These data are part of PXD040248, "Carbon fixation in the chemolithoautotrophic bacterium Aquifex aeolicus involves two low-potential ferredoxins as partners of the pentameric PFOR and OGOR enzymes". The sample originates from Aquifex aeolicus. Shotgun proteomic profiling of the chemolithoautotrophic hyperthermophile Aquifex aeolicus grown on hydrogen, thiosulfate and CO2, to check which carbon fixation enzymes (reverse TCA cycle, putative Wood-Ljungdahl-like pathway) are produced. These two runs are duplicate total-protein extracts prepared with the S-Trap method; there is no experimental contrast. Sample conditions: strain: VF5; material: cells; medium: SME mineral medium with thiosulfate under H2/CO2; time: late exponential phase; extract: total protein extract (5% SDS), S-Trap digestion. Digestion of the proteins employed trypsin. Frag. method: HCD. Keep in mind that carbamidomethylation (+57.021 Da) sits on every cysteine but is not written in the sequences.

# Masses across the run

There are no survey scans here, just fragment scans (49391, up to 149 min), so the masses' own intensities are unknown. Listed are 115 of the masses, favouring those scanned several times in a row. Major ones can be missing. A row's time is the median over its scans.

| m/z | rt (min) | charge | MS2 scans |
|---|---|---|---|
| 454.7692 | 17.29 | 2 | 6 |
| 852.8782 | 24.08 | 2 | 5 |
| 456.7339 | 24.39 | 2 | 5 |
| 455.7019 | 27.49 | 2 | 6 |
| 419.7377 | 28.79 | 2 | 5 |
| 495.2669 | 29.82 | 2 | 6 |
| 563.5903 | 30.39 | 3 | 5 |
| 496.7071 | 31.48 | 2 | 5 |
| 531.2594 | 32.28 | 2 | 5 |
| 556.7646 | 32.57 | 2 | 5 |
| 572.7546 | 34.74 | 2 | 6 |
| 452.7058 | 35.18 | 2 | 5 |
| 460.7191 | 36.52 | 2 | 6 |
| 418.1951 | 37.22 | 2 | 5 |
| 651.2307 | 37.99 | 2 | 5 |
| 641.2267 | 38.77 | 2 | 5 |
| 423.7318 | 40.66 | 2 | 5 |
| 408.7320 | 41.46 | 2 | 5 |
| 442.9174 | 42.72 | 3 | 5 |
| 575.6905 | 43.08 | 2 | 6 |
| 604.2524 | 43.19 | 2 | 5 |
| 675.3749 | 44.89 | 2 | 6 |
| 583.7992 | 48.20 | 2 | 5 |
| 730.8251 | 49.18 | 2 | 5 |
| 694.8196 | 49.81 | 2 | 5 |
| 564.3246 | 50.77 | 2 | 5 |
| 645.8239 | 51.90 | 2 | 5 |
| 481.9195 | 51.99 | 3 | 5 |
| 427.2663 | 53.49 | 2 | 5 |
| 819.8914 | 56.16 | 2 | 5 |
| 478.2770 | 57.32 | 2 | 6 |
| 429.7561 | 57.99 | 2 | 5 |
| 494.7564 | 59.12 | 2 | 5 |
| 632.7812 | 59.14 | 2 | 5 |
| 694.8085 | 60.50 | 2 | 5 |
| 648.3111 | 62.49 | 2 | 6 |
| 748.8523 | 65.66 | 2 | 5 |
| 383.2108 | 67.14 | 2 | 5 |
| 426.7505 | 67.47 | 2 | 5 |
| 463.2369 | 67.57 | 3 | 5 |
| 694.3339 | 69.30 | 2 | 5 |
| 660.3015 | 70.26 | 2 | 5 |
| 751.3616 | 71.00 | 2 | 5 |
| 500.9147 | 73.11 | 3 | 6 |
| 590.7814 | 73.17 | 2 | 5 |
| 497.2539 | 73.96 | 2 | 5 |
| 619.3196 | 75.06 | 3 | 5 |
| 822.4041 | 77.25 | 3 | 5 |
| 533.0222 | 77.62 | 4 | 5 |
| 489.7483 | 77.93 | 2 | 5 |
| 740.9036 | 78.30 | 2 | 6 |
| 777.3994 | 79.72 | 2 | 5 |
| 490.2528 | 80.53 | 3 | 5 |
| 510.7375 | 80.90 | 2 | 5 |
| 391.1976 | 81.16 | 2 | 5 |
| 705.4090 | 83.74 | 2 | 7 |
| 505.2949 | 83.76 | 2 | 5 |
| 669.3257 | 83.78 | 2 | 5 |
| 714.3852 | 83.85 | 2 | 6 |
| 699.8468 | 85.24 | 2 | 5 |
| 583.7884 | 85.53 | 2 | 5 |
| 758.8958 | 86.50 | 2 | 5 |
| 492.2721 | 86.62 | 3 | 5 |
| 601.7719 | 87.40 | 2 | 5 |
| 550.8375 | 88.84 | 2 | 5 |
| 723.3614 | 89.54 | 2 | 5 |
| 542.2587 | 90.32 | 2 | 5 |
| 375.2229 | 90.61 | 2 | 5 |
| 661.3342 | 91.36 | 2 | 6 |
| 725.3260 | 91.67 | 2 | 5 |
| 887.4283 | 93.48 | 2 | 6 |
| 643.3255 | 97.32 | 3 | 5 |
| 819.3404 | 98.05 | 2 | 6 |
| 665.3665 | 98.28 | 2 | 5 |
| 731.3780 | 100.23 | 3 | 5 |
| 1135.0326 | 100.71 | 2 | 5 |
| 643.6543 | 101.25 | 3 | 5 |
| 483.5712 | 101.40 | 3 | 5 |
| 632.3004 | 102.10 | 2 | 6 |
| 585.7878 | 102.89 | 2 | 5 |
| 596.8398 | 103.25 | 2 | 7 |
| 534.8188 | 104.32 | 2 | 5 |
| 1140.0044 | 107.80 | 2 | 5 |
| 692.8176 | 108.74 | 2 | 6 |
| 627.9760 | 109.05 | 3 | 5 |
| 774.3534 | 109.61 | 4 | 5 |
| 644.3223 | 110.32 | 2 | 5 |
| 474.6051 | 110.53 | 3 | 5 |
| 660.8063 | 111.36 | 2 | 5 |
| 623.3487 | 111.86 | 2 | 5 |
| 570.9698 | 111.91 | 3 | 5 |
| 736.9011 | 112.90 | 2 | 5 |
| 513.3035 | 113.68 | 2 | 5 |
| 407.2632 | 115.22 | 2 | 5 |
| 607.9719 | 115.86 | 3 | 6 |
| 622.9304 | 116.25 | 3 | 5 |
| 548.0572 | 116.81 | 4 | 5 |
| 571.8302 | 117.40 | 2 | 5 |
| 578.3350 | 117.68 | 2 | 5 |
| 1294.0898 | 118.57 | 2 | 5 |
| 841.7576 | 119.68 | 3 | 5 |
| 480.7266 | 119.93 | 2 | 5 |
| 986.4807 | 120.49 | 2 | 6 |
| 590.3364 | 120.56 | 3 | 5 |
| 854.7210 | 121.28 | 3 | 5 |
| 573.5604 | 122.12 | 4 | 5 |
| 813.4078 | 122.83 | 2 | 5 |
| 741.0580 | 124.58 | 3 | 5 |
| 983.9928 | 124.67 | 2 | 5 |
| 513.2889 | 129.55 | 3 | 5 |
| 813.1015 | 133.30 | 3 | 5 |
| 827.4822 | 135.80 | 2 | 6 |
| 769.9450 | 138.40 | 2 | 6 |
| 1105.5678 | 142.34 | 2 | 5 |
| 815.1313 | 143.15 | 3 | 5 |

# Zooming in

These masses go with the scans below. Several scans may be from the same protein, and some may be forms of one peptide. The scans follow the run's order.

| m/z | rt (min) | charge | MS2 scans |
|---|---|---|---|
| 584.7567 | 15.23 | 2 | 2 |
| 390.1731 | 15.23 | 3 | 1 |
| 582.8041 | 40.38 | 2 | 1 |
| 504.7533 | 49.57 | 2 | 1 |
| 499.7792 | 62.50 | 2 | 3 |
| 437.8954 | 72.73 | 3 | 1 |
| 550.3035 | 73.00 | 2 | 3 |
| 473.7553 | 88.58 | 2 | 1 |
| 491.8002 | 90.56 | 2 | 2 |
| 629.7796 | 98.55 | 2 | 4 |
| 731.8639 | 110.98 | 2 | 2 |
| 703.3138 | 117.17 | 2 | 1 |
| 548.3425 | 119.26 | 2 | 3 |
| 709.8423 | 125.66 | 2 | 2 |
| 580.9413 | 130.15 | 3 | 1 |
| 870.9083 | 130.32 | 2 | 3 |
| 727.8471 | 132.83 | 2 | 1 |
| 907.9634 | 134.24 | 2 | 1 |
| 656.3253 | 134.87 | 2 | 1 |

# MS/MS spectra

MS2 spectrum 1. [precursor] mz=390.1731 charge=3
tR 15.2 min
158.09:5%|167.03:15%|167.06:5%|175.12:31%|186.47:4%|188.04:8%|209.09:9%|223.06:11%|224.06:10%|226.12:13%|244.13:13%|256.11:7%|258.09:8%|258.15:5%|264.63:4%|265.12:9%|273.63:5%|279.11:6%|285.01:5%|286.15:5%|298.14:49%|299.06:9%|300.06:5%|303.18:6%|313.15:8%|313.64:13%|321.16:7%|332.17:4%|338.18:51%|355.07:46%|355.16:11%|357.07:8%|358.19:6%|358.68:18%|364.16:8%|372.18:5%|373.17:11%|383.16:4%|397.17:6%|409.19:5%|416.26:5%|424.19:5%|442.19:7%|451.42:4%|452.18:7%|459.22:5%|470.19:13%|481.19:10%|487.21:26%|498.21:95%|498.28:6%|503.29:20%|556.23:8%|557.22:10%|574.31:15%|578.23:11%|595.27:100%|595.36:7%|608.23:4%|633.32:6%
Best hit: DKENSPCYR [0.99]
Fragment annotation:
y1+ +R	175.12
y2+ +Y	338.18
y3+ +C	498.21
y4+ +P	595.27
y4++	298.14
b2+ +DK	244.13
b3+ +E	373.17
b4+ +N	487.21
y1-NH3+	158.09
y2-NH3+	321.16
y3-NH3+	481.19
y4-NH3+	578.23
b2-H2O+	226.12
b3-H2O+	355.16
b4-NH3+	470.19
b5-H2O+	556.23
b5-NH3+	557.22
b5-NH3++	279.11
a4+	459.22
internal-PC	258.09
internal-KE	258.15
internal-KEN	372.18

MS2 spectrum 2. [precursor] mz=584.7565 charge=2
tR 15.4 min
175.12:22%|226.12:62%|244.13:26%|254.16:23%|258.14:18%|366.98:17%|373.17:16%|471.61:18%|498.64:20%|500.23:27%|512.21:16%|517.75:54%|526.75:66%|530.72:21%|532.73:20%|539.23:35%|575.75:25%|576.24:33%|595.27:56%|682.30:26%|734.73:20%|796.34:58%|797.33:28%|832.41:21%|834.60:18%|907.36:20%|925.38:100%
Same neutral mass as scan 1, in a different charge state and at about the same time. The peaks in common include scan 1's b2+, b3+, y1+ and y4+.
Best hit: DKENSPCYR [0.99]
Fragment annotation:
y1+ +R	175.12
y4+ +PCY	595.27
y5+ +S	682.30
y6+ +N	796.34
y7+ +E	925.38
b2+ +DK	244.13
b3+ +E	373.17
b2-H2O+	226.12
p-H2O++	575.75
p-NH3++	576.24
internal-KE	258.14

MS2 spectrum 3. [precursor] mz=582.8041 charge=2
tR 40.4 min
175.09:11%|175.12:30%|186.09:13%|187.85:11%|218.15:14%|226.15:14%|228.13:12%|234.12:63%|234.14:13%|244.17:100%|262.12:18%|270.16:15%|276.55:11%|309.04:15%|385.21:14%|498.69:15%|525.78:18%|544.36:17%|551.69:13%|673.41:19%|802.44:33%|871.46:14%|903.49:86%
Best hit: NFTEEQIKR [0.99]
Fragment annotation:
y1+ +R	175.12
y4+ +QIK	544.36
y5+ +E	673.41
y6+ +E	802.44
y7+ +T	903.49
y8++ +F	525.78
b2+ +NF	262.12
a2+	234.12

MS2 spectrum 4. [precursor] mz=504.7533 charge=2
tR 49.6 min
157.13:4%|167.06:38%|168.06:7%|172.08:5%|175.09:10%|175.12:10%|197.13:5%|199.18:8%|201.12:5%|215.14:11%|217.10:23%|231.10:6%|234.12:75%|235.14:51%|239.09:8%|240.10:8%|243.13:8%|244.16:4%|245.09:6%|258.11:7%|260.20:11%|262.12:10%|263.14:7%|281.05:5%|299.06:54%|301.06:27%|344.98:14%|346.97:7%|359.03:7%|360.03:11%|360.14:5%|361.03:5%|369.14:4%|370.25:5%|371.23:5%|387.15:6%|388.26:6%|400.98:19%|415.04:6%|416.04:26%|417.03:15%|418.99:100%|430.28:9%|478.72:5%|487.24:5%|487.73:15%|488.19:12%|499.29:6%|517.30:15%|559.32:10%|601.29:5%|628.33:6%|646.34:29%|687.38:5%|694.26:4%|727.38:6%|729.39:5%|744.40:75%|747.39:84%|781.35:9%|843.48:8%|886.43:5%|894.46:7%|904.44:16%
Relative to scan 3, the neutral mass is about 156.10 Da lighter. The peaks in common include that scan's b2+. Shifted by that mass: scan 3's y4+ to 388.26 (y3+ here), y5+ to 517.30 (y4+ here), y6+ to 646.34 (y5+ here), y7+ to 747.39 (y6+ here).
Best hit: NFTEEQIK [0.99]
Fragment annotation:
y2+ +IK	260.20
y3+ +Q	388.26
y4+ +E	517.30
y5+ +E	646.34
y6+ +T	747.39
y7+ +F	894.46
b2+ +NF	262.12
y3-H2O+	370.25
y3-NH3+	371.23
y4-H2O+	499.29
y5-H2O+	628.33
b2-NH3+	245.09
a2+	234.12
internal-TEE	360.14
internal-EEQ-H2O	369.14
internal-EEQ	387.15

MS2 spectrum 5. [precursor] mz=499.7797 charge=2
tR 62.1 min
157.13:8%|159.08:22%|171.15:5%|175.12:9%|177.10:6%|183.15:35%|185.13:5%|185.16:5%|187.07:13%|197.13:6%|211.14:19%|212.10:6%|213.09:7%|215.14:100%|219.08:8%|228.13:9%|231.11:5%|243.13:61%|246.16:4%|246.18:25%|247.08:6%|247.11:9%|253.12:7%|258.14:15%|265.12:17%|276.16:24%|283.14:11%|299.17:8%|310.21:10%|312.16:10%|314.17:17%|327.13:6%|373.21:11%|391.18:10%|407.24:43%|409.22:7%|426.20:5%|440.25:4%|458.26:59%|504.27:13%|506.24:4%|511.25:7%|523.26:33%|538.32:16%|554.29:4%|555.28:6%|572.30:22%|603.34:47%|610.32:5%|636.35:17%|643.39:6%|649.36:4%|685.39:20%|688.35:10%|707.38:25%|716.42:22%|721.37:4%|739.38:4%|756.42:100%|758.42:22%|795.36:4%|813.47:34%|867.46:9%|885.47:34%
Best hit: LEALNPDVK [0.99]
Fragment annotation:
y2+ +VK	246.18
y4+ +PD	458.26
y5+ +N	572.30
y6+ +L	685.39
y7+ +A	756.42
y8+ +E	885.47
b2+ +LE	243.13
b3+ +A	314.17
y4-H2O+	440.25
y5-H2O+	554.29
y5-NH3+	555.28
y8-H2O+	867.46
a2+	215.14
internal-AL-CO	157.13
internal-AL	185.13
internal-NP	212.10
internal-PD	213.09
internal-LN	228.13
internal-ALN	299.17
internal-PDV	312.16
internal-NPD	327.13
internal-NPDV	426.20

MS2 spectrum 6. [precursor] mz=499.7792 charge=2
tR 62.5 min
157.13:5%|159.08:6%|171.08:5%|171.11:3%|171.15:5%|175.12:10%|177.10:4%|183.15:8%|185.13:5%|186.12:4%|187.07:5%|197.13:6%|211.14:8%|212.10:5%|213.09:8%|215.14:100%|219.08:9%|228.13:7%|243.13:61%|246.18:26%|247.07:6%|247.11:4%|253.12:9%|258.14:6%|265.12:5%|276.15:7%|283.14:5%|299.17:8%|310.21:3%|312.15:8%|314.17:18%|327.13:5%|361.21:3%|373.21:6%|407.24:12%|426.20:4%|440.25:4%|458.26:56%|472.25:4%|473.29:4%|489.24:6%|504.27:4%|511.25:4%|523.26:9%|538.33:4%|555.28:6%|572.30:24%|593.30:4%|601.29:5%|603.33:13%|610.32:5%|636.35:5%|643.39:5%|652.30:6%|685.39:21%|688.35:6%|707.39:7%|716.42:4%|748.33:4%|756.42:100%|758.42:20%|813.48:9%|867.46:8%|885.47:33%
The same precursor as scan 5 and at about the same time. Shared peaks include that scan's b2+, b3+, y2+, y4+, y5+, y6+, y7+ and y8+.
Best hit: LEALNPDVK [0.99]
Fragment annotation:
y2+ +VK	246.18
y3+ +D	361.21
y4+ +P	458.26
y5+ +N	572.30
y6+ +L	685.39
y7+ +A	756.42
y8+ +E	885.47
b2+ +LE	243.13
b3+ +A	314.17
y5-NH3+	555.28
y8-H2O+	867.46
a2+	215.14
internal-AL-CO	157.13
internal-AL	185.13
internal-NP	212.10
internal-PD	213.09
internal-LN	228.13
internal-ALN	299.17
internal-PDV	312.15
internal-NPD	327.13
internal-NPDV	426.20

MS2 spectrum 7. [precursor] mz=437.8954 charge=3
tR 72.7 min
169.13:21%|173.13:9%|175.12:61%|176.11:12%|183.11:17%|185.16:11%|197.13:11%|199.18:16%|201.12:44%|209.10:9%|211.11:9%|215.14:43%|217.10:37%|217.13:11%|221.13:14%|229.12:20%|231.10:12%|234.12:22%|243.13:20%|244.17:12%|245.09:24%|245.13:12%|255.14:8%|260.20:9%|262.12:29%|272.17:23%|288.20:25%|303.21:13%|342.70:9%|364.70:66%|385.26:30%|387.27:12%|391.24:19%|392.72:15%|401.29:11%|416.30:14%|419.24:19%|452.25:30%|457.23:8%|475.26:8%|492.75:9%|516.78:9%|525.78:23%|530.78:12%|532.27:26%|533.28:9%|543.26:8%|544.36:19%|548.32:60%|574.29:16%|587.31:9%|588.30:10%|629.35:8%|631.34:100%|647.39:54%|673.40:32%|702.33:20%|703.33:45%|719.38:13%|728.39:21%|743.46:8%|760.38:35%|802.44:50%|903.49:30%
Relative to scan 3, the neutral mass is about 147.07 Da heavier. The peaks in common include scan 3's y1+, y4+, y5+, y6+, y7+ and y8++.
Best hit: FNFTEEQIKR [0.99]
Fragment annotation:
y1+ +R	175.12
y2+ +K	303.21
y3+ +I	416.30
y4+ +Q	544.36
y5+ +E	673.40
y6+ +E	802.44
y7+ +T	903.49
y7++	452.25
y8++ +F	525.78
b2+ +FN	262.12
y6-H2O++	392.72
y8-H2O++	516.78
y9-NH3++	574.29
b2-NH3+	245.09
a2+	234.12

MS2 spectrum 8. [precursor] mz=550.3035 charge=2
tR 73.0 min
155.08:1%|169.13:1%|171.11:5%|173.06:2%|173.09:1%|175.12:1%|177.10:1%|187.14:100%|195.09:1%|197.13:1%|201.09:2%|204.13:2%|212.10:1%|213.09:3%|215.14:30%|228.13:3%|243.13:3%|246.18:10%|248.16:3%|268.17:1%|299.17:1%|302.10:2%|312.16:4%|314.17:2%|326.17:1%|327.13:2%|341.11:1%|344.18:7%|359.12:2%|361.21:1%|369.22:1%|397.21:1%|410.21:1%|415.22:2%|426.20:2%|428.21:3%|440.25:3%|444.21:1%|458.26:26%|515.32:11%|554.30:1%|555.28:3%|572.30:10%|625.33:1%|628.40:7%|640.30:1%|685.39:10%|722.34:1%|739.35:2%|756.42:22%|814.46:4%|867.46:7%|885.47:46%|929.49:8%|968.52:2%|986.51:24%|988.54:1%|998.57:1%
Compared with scan 5, the neutral mass is about 101.05 Da heavier. Shared peaks include that scan's y2+, y4+, y5+, y6+, y7+ and y8+. Shifted by that mass: that scan's b2+ to 344.18 (b3+ here).
Best hit: TLEALNPDVK [0.99]
Fragment annotation:
y2+ +VK	246.18
y3+ +D	361.21
y4+ +P	458.26
y5+ +N	572.30
y6+ +L	685.39
y7+ +A	756.42
y8+ +E	885.47
b2+ +TL	215.14
b3+ +E	344.18
y4-H2O+	440.25
y5-H2O+	554.30
y5-NH3+	555.28
y8-H2O+	867.46
b2-H2O+	197.13
b3-H2O+	326.17
b4-H2O+	397.21
a2+	187.14
internal-EA-CO	173.09
internal-EA	201.09
internal-NP	212.10
internal-PD	213.09
internal-LN	228.13
internal-LE	243.13
internal-ALN	299.17
internal-PDV	312.16
internal-LEA	314.17
internal-NPD	327.13
internal-NPDV	426.20
internal-EALN	428.21

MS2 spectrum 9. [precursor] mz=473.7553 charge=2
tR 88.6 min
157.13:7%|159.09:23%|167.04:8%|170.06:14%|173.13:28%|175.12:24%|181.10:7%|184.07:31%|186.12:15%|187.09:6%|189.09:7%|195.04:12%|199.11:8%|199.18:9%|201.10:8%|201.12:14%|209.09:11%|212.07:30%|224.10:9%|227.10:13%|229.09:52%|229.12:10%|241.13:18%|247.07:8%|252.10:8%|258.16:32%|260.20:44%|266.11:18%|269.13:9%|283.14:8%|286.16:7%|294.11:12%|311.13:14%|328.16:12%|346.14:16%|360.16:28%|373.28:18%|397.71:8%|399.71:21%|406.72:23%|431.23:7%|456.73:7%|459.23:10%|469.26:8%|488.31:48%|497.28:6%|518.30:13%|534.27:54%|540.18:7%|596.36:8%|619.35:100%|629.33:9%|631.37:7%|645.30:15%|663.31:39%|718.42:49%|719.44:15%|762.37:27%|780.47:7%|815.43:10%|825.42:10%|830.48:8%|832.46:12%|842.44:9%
Best hit: NNVMDIIK [0.99]
Fragment annotation:
y2+ +IK	260.20
y3+ +I	373.28
y4+ +D	488.31
y5+ +M	619.35
y6+ +V	718.42
y7+ +N	832.46
b2+ +NN	229.09
b3+ +V	328.16
y7-NH3+	815.43
b2-NH3+	212.07
b3-NH3+	311.13
a2+	201.10
internal-VMD	346.14
internal-MDI	360.16
internal-VMDI	459.23

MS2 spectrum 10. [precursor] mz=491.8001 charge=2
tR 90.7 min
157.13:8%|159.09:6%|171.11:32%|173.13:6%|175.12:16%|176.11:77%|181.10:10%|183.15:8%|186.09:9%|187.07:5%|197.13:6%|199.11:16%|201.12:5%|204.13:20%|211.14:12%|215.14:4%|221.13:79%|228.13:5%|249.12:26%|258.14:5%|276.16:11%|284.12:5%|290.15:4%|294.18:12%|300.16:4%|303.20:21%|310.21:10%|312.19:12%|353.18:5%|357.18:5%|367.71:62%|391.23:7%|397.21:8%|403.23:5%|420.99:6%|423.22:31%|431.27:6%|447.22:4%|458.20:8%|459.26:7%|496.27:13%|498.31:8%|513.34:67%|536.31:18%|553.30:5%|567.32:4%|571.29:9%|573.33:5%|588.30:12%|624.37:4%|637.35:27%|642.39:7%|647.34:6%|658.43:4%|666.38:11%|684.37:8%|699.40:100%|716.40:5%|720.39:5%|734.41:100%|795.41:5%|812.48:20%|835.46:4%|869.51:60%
Best hit: LGIGEPLVGK [0.99]
Fragment annotation:
y2+ +GK	204.13
y3+ +V	303.20
y5+ +PL	513.34
y6+ +E	642.39
y7+ +G	699.40
y8+ +I	812.48
y9+ +G	869.51
b2+ +LG	171.11
b6+	567.32
y6-H2O+	624.37
internal-GIG	228.13
internal-GEP	284.12
internal-IGE	300.16
internal-PLV	310.21
internal-GIGE	357.18
internal-IGEP	397.21

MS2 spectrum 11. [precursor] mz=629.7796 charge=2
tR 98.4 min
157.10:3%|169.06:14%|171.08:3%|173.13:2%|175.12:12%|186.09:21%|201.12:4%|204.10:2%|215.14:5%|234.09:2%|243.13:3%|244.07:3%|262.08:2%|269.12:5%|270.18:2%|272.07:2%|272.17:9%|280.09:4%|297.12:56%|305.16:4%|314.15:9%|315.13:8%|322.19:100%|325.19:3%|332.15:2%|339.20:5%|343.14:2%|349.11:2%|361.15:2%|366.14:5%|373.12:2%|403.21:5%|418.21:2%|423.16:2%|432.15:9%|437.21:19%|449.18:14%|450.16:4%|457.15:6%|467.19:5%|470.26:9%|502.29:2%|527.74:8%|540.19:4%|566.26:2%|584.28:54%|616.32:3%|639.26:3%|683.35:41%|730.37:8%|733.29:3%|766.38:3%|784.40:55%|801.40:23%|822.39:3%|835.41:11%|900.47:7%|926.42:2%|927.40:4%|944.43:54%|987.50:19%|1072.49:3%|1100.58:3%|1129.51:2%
Best hit: EGQCTVFDFR [0.99]
Fragment annotation:
y1+ +R	175.12
y2+ +F	322.19
y3+ +D	437.21
y4+ +F	584.28
y5+ +V	683.35
y6+ +T	784.40
y7+ +C	944.43
y8+ +Q	1072.49
y9+ +G	1129.51
b3+ +EGQ	315.13
y2-NH3+	305.16
y6-H2O+	766.38
y7-H2O+	926.42
y7-NH3+	927.40
y8-H2O++	527.74
b2-H2O+	169.06
b3-H2O+	297.12
b4-H2O+	457.15
internal-TV-CO	173.13
internal-GQ	186.09
internal-TV	201.12
internal-CT-CO	234.09
internal-CT-H2O	244.07
internal-CT	262.08
internal-CTV-H2O	343.14
internal-CTV	361.15

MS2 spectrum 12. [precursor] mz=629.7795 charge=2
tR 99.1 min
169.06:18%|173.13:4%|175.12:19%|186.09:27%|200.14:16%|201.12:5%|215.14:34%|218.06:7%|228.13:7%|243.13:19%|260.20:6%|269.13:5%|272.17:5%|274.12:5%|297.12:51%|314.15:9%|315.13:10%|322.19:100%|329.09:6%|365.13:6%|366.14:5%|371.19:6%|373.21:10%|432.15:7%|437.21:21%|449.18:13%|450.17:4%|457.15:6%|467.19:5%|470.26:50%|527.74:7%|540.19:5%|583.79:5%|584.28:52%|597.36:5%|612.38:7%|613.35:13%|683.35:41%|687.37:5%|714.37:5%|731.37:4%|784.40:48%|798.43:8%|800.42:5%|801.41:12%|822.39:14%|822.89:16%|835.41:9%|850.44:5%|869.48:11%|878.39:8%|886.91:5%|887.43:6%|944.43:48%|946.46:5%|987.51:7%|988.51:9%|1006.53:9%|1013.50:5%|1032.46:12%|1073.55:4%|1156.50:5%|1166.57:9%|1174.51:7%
Same precursor as scan 11. Recurring here: that scan's b3+, y1+, y2+, y3+, y4+, y5+, y6+ and y7+.
Best hit: EGQCTVFDFR [0.99]
Fragment annotation:
y1+ +R	175.12
y2+ +F	322.19
y3+ +D	437.21
y4+ +F	584.28
y5+ +V	683.35
y6+ +T	784.40
y7+ +C	944.43
b3+ +EGQ	315.13
y8-H2O++	527.74
b2-H2O+	169.06
b3-H2O+	297.12
b4-H2O+	457.15
internal-TV-CO	173.13
internal-GQ	186.09
internal-TV	201.12

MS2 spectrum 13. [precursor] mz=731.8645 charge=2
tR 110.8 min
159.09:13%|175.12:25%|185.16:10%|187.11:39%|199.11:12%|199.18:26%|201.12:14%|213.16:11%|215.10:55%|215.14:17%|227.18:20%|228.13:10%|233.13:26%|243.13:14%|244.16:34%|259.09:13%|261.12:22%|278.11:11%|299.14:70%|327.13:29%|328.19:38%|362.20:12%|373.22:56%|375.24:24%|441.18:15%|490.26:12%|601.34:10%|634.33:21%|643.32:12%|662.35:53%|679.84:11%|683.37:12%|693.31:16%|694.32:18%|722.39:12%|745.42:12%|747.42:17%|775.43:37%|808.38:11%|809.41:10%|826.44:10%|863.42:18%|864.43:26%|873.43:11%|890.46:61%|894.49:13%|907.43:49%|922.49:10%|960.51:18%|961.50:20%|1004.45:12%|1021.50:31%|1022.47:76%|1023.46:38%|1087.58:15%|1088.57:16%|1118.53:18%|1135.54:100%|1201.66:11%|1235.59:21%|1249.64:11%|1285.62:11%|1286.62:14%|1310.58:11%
Best hit: DVILDGTDNFPTR [0.99]
Fragment annotation:
y1+ +R	175.12
y3+ +PT	373.22
y5+ +NF	634.33
y8+ +GTD	907.43
y9+ +D	1022.47
y10+ +L	1135.54
b2+ +DV	215.10
b3+ +I	328.19
y9-H2O+	1004.45
y10-NH3+	1118.53
a2+	187.11

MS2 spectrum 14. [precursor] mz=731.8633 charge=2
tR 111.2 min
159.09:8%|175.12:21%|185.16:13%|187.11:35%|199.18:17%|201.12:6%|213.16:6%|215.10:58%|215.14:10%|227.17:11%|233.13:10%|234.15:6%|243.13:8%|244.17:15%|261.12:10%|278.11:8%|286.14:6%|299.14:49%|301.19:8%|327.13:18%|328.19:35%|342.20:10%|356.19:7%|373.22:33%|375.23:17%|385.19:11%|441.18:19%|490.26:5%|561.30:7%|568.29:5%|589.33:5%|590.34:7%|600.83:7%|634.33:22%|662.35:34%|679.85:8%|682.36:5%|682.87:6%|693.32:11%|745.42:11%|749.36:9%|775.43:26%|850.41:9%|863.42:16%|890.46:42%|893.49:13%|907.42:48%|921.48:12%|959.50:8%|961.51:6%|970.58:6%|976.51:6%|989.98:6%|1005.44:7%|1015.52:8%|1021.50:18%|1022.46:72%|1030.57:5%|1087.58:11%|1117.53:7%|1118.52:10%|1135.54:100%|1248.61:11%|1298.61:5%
Same precursor as scan 13 and at about the same time. Recurring here: scan 13's b2+, b3+, y1+, y3+, y5+, y8+, y9+ and y10+.
Best hit: DVILDGTDNFPTR [0.99]
Fragment annotation:
y1+ +R	175.12
y3+ +PT	373.22
y5+ +NF	634.33
y6+ +D	749.36
y7+ +T	850.41
y8+ +G	907.42
y9+ +D	1022.46
y10+ +L	1135.54
y11+ +I	1248.61
b2+ +DV	215.10
b3+ +I	328.19
y3-NH3+	356.19
y9-NH3+	1005.44
y10-H2O+	1117.53
y10-NH3+	1118.52
a2+	187.11
internal-VI-CO	185.16
internal-IL-CO	199.18
internal-VI	213.16
internal-IL	227.17
internal-LDG	286.14
internal-ILD	342.20

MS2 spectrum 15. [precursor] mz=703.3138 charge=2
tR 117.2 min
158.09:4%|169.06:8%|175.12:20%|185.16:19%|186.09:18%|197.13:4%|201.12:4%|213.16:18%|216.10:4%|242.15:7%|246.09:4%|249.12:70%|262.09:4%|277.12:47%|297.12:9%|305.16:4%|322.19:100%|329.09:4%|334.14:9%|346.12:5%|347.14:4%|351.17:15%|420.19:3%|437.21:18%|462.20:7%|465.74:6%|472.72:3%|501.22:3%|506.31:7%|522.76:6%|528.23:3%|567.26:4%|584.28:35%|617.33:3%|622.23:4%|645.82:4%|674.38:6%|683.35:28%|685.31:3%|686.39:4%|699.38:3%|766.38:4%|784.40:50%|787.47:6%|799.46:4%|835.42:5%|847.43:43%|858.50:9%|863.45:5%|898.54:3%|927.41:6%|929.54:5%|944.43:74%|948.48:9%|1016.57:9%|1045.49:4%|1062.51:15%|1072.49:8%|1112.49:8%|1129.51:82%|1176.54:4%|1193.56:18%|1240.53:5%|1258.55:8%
Relative to scan 11, the neutral mass is about 147.07 Da heavier. Recurring here: that scan's y2+, y3+, y4+, y5+, y6+, y7+, y8+ and y9+. Moved by the same mass: that scan's b3+ to 462.20 (b4+ here).
Best hit: FEGQCTVFDFR [0.99]
Fragment annotation:
y1+ +R	175.12
y2+ +F	322.19
y3+ +D	437.21
y4+ +F	584.28
y5+ +V	683.35
y6+ +T	784.40
y7+ +C	944.43
y7++	472.72
y8+ +Q	1072.49
y9+ +G	1129.51
y10+ +E	1258.55
b2+ +FE	277.12
b3+ +G	334.14
b4+ +Q	462.20
b5+ +C	622.23
y1-NH3+	158.09
y2-NH3+	305.16
y3-NH3+	420.19
y4-NH3+	567.26
y6-H2O+	766.38
y7-NH3+	927.41
y9-NH3+	1112.49
y10-H2O+	1240.53
a2+	249.12
internal-GQ	186.09
internal-TV	201.12
internal-CT	262.09
internal-GQC	346.12

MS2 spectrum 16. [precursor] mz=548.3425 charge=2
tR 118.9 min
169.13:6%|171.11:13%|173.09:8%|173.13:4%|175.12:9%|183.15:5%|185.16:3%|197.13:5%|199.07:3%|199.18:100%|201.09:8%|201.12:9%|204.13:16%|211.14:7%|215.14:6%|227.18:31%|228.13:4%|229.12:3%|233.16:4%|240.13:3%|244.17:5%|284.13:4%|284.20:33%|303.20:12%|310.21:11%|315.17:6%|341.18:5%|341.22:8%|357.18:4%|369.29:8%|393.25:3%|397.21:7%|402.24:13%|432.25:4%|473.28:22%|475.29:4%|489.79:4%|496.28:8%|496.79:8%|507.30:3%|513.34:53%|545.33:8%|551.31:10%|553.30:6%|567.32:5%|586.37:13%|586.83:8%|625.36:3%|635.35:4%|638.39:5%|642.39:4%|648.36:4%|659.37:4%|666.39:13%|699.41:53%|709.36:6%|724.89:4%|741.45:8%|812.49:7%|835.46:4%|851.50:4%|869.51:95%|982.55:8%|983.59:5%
Relative to scan 10, the neutral mass is about 113.08 Da heavier. Recurring here: that scan's y2+, y3+, y5+, y6+, y7+, y8+ and y9+. Shifted by that mass: that scan's b2+ to 284.20 (b3+ here).
Best hit: LLGIGEPLVGK [0.99]
Fragment annotation:
y2+ +GK	204.13
y3+ +V	303.20
y5+ +PL	513.34
y6+ +E	642.39
y7+ +G	699.41
y8+ +I	812.49
y9+ +G	869.51
b2+ +LL	227.18
b3+ +G	284.20
y9-H2O+	851.50
a2+	199.18
internal-LG	171.11
internal-PL-CO	183.15
internal-PL	211.14
internal-GIG	228.13
internal-GEP	284.13
internal-PLV	310.21
internal-LGIG	341.22
internal-GIGE	357.18
internal-IGEP	397.21

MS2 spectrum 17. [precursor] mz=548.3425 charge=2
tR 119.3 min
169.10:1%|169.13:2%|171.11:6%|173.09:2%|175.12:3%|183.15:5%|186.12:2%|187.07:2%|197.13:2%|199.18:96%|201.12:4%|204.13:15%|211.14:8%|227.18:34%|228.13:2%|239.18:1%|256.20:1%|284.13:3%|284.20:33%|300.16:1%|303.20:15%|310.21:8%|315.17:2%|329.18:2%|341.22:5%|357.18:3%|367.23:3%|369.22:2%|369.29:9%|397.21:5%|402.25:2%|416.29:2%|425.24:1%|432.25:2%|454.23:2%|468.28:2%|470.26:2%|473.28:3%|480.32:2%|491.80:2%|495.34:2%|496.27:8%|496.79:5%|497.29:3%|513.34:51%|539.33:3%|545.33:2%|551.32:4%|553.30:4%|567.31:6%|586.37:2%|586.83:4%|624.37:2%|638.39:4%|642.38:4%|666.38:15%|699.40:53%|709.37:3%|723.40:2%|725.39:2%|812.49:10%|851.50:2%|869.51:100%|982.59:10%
The same precursor as scan 16 and at about the same time. The peaks in common include that scan's b3+, y2+, y3+, y5+, y6+, y7+, y8+ and y9+.
Best hit: LLGIGEPLVGK [0.99]
Fragment annotation:
y2+ +GK	204.13
y3+ +V	303.20
y4+ +L	416.29
y5+ +P	513.34
y6+ +E	642.38
y7+ +G	699.40
y8+ +I	812.49
y9+ +G	869.51
y10+ +L	982.59
y10++	491.80
b2+ +LL	227.18
b3+ +G	284.20
y2-H2O+	186.12
y6-H2O+	624.37
y9-H2O+	851.50
a2+	199.18
a3+	256.20
internal-LG	171.11
internal-PL-CO	183.15
internal-GE	187.07
internal-PL	211.14
internal-GIG	228.13
internal-GEP	284.13
internal-IGE	300.16
internal-PLV	310.21
internal-LGIG	341.22
internal-GIGE	357.18
internal-PLVG	367.23
internal-IGEP	397.21

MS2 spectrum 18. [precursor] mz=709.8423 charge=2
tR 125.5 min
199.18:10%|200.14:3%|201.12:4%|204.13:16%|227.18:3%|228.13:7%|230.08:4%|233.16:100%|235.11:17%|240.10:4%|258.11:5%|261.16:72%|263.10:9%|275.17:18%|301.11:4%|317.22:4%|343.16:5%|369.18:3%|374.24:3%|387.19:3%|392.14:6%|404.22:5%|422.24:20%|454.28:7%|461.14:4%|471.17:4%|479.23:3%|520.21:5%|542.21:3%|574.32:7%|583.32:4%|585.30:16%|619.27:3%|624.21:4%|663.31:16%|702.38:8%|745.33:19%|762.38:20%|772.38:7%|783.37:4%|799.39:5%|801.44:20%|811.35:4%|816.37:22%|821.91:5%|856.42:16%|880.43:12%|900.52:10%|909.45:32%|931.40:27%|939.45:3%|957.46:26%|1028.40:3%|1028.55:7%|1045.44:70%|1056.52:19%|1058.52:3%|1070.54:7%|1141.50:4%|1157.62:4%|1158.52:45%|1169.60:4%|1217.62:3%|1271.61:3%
Best hit: FLINDACYFAGK [0.99]
Fragment annotation:
y2+ +GK	204.13
y3+ +A	275.17
y4+ +F	422.24
y5+ +Y	585.30
y6+ +C	745.33
y7+ +A	816.37
y8+ +D	931.40
y9+ +N	1045.44
y10+ +I	1158.52
y11+ +L	1271.61
b2+ +FL	261.16
b3+ +I	374.24
y10-NH3+	1141.50
a2+	233.16
internal-LI-CO	199.18
internal-IN-CO	200.14
internal-LI	227.18
internal-IN	228.13
internal-ND	230.08
internal-NDA	301.11
internal-IND	343.16
internal-NDAC	461.14
internal-CYF	471.17
internal-ACYF	542.21

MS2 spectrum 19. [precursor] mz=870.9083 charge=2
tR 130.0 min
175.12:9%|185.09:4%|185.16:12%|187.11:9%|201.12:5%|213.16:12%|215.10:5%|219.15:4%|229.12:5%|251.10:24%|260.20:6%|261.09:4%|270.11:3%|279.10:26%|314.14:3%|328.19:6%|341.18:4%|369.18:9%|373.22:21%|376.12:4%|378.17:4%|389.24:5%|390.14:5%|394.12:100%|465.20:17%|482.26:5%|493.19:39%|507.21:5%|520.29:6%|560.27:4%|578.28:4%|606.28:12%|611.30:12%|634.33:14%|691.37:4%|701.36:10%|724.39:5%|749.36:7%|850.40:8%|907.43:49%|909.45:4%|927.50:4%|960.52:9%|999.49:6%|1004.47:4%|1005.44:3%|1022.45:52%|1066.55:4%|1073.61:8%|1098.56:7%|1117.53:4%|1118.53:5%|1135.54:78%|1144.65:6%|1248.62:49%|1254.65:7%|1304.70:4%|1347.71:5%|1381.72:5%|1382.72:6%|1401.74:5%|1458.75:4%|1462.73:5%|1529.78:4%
Compared with scan 13, the neutral mass is about 278.09 Da heavier. The peaks in common include scan 13's y1+, y3+, y5+, y8+, y9+ and y10+. Shifted by that mass: that scan's b2+ to 493.19 (b4+ here), b3+ to 606.28 (b5+ here).
Best hit: DYDVILDGTDNFPTR [0.99]
Fragment annotation:
y1+ +R	175.12
y3+ +PT	373.22
y4+ +F	520.29
y5+ +N	634.33
y6+ +D	749.36
y7+ +T	850.40
y8+ +G	907.43
y9+ +D	1022.45
y10+ +L	1135.54
y11+ +I	1248.62
y12+ +V	1347.71
y13+ +D	1462.73
b2+ +DY	279.10
b3+ +D	394.12
b4+ +V	493.19
b5+ +I	606.28
y10-H2O+	1117.53
b2-H2O+	261.09
b3-H2O+	376.12
a2+	251.10
a4+	465.20
a5+	578.28
internal-VI-CO	185.16
internal-DV-CO	187.11
internal-LD-CO	201.12
internal-VI	213.16
internal-DV	215.10
internal-LD	229.12
internal-DVI	328.19
internal-YDV	378.17
y10-H2O+ 13C	1118.53

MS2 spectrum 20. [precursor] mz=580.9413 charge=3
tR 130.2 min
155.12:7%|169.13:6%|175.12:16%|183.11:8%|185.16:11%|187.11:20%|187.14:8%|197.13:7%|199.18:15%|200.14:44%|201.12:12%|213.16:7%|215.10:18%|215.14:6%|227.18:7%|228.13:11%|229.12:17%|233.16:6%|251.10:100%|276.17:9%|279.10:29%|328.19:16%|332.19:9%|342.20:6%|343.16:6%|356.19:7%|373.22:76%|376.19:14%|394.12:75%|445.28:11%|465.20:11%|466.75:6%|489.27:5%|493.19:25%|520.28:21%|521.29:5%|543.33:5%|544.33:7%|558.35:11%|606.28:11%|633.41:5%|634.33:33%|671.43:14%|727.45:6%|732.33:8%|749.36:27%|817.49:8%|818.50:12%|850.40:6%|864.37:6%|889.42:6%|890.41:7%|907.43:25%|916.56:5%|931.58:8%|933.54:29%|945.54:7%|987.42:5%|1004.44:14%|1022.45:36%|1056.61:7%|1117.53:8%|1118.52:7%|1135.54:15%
The same neutral mass as scan 19, in a different charge state and at about the same time. Shared peaks include scan 19's b5+, y1+, y3+, y5+, y6+, y8+, y9+ and y10+.
Best hit: DYDVILDGTDNFPTR [0.99]
Fragment annotation:
y1+ +R	175.12
y2+ +T	276.17
y3+ +P	373.22
y5+ +NF	634.33
y6+ +D	749.36
y8+ +GT	907.43
y9+ +D	1022.45
y10+ +L	1135.54
b2+ +DY	279.10
b3+ +D	394.12
b4+ +V	493.19
b5+ +I	606.28
y3-NH3+	356.19
y6-NH3+	732.33
y8-H2O+	889.42
y8-NH3+	890.41
y9-H2O+	1004.44
y10-H2O+	1117.53
a2+	251.10
a4+	465.20
internal-VI-CO	185.16
internal-DV-CO	187.11
internal-IL-CO	199.18
internal-LD-CO	201.12
internal-VI	213.16
internal-DV	215.10
internal-IL	227.18
internal-LD	229.12
internal-DVI	328.19
internal-ILD	342.20

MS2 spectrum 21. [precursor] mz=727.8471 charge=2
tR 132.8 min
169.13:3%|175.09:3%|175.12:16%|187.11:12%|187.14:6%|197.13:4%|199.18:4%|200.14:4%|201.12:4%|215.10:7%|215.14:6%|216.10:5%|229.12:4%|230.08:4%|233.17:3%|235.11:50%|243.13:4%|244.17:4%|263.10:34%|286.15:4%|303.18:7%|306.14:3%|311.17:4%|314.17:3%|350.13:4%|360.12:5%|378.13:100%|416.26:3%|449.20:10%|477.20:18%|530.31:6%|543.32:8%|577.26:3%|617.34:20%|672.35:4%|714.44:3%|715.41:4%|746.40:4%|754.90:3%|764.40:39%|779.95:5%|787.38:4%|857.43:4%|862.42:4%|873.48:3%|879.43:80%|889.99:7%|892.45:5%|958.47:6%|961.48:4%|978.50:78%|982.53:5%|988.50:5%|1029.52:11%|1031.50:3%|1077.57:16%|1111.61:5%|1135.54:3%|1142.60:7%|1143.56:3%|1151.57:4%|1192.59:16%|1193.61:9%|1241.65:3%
Best hit: DFDVVDFSNLQR [0.99]
Fragment annotation:
y1+ +R	175.12
y2+ +Q	303.18
y3+ +L	416.26
y4+ +N	530.31
y5+ +S	617.34
y6+ +F	764.40
y7+ +D	879.43
y8+ +V	978.50
y9+ +V	1077.57
y10+ +D	1192.59
b2+ +DF	263.10
b3+ +D	378.13
b4+ +V	477.20
y2-NH3+	286.15
y6-H2O+	746.40
y8-NH3+	961.48
b3-H2O+	360.12
a2+	235.11
a3+	350.13
a4+	449.20
internal-DV-CO	187.11
internal-DV	215.10
internal-DVV	314.17

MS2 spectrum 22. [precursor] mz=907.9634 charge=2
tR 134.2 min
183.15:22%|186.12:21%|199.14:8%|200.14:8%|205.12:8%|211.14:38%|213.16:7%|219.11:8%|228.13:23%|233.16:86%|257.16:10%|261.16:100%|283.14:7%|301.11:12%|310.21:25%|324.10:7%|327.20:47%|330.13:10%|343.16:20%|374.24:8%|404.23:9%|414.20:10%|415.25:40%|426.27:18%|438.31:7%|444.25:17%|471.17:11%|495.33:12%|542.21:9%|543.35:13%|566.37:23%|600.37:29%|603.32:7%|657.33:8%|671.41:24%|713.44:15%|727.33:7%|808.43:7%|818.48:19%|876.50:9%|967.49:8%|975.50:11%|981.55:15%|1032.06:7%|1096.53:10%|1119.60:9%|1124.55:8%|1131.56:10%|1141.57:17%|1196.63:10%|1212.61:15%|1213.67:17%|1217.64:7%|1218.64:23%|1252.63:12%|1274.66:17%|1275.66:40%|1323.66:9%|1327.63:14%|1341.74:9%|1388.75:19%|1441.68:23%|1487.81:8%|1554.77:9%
Against scan 18, the neutral mass is about 396.24 Da heavier. Shared peaks include that scan's b2+ and b3+. Moved by the same mass: that scan's y2+ to 600.37 (y6+ here), y3+ to 671.41 (y7+ here), y4+ to 818.48 (y8+ here), y5+ to 981.55 (y9+ here), y6+ to 1141.57 (y10+ here).
Best hit: FLINDACYFAGKPLVS [0.99]
Fragment annotation:
y2+ +VS	205.12
y4+ +PL	415.25
y5+ +K	543.35
y6+ +G	600.37
y7+ +A	671.41
y8+ +F	818.48
y9+ +Y	981.55
y10+ +C	1141.57
y11+ +A	1212.61
y12+ +D	1327.63
y13+ +N	1441.68
y14+ +I	1554.77
b2+ +FL	261.16
b3+ +I	374.24
b5+ +ND	603.32
y10-NH3+	1124.55
b6-NH3+	657.33
a2+	233.16
internal-PL-CO	183.15
internal-GK	186.12
internal-IN-CO	200.14
internal-PL	211.14
internal-LV	213.16
internal-FA	219.11
internal-IN	228.13
internal-AGK	257.16
internal-NDA	301.11
internal-PLV	310.21
internal-CY	324.10
internal-IND	343.16
internal-FAGK	404.23
internal-INDA	414.20
internal-KPLV	438.31
internal-CYF	471.17
internal-ACYF	542.21

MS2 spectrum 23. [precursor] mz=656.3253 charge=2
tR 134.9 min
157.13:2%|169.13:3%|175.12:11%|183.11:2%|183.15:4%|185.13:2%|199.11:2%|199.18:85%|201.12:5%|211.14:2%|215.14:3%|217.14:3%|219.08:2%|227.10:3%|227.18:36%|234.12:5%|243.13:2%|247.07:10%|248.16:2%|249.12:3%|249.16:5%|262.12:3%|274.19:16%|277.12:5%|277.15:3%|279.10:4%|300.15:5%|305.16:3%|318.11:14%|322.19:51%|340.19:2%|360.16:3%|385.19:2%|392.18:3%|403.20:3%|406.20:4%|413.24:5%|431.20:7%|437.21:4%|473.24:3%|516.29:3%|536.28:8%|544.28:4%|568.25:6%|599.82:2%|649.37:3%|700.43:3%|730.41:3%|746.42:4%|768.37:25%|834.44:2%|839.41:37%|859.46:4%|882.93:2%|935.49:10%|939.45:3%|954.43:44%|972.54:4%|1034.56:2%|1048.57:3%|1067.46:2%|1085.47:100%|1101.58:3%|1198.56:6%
Best hit: LIMDALSMDFR [0.99]
Fragment annotation:
y1+ +R	175.12
y2+ +F	322.19
y3+ +D	437.21
y4+ +M	568.25
y6+ +LS	768.37
y7+ +A	839.41
y8+ +D	954.43
y9+ +M	1085.47
y10+ +I	1198.56
b2+ +LI	227.18
b4+ +MD	473.24
b5+ +A	544.28
y2-NH3+	305.16
y9-H2O+	1067.46
a2+	199.18
a5+	516.29
internal-AL-CO	157.13
internal-LS-H2O	183.11
internal-AL	185.13
internal-LS	201.12
internal-SM	219.08
internal-MD	247.07
internal-DAL	300.15
internal-MDA	318.11
internal-IMD	360.16
internal-ALSM	403.20
internal-IMDA	431.20

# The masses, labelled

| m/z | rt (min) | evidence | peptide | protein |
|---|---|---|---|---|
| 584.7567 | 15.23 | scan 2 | DKENSPCYR | moeB |
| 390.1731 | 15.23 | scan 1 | DKENSPCYR | moeB |
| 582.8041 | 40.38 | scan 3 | NFTEEQIKR | moeB |
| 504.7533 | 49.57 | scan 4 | NFTEEQIK | moeB |
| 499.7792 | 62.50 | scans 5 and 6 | LEALNPDVK | moeB |
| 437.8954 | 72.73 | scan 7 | FNFTEEQIKR | moeB |
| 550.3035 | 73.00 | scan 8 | TLEALNPDVK | moeB |
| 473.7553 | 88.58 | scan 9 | NNVMDIIK | moeB |
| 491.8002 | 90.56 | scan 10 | LGIGEPLVGK | moeB |
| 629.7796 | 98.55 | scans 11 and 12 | EGQCTVFDFR | moeB |
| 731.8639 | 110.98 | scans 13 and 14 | DVILDGTDNFPTR | moeB |
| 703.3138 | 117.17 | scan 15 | FEGQCTVFDFR | moeB |
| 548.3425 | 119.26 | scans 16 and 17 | LLGIGEPLVGK | moeB |
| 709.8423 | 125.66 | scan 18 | FLINDACYFAGK | moeB |
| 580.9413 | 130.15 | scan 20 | DYDVILDGTDNFPTR | moeB |
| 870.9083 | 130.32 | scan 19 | DYDVILDGTDNFPTR | moeB |
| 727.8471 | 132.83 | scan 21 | DFDVVDFSNLQR | moeB |
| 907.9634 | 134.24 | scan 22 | FLINDACYFAGKPLVS | moeB |
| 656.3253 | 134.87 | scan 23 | LIMDALSMDFR | moeB |

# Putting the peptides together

- Scans 1, 2, 3, 4, 5, 6, 7, 8, 9, 10, 11, 12, 13, 14, 15, 16, 17, 18, 19, 20, 21, 22 and 23: 17 peptides of Molybdopterin-synthase adenylyltransferase (moeB, O67348). These scans cover residues 2-11, 62-73, 93-102, 113-151, 157-176, 216-226 and 228-238 of its 271 residues.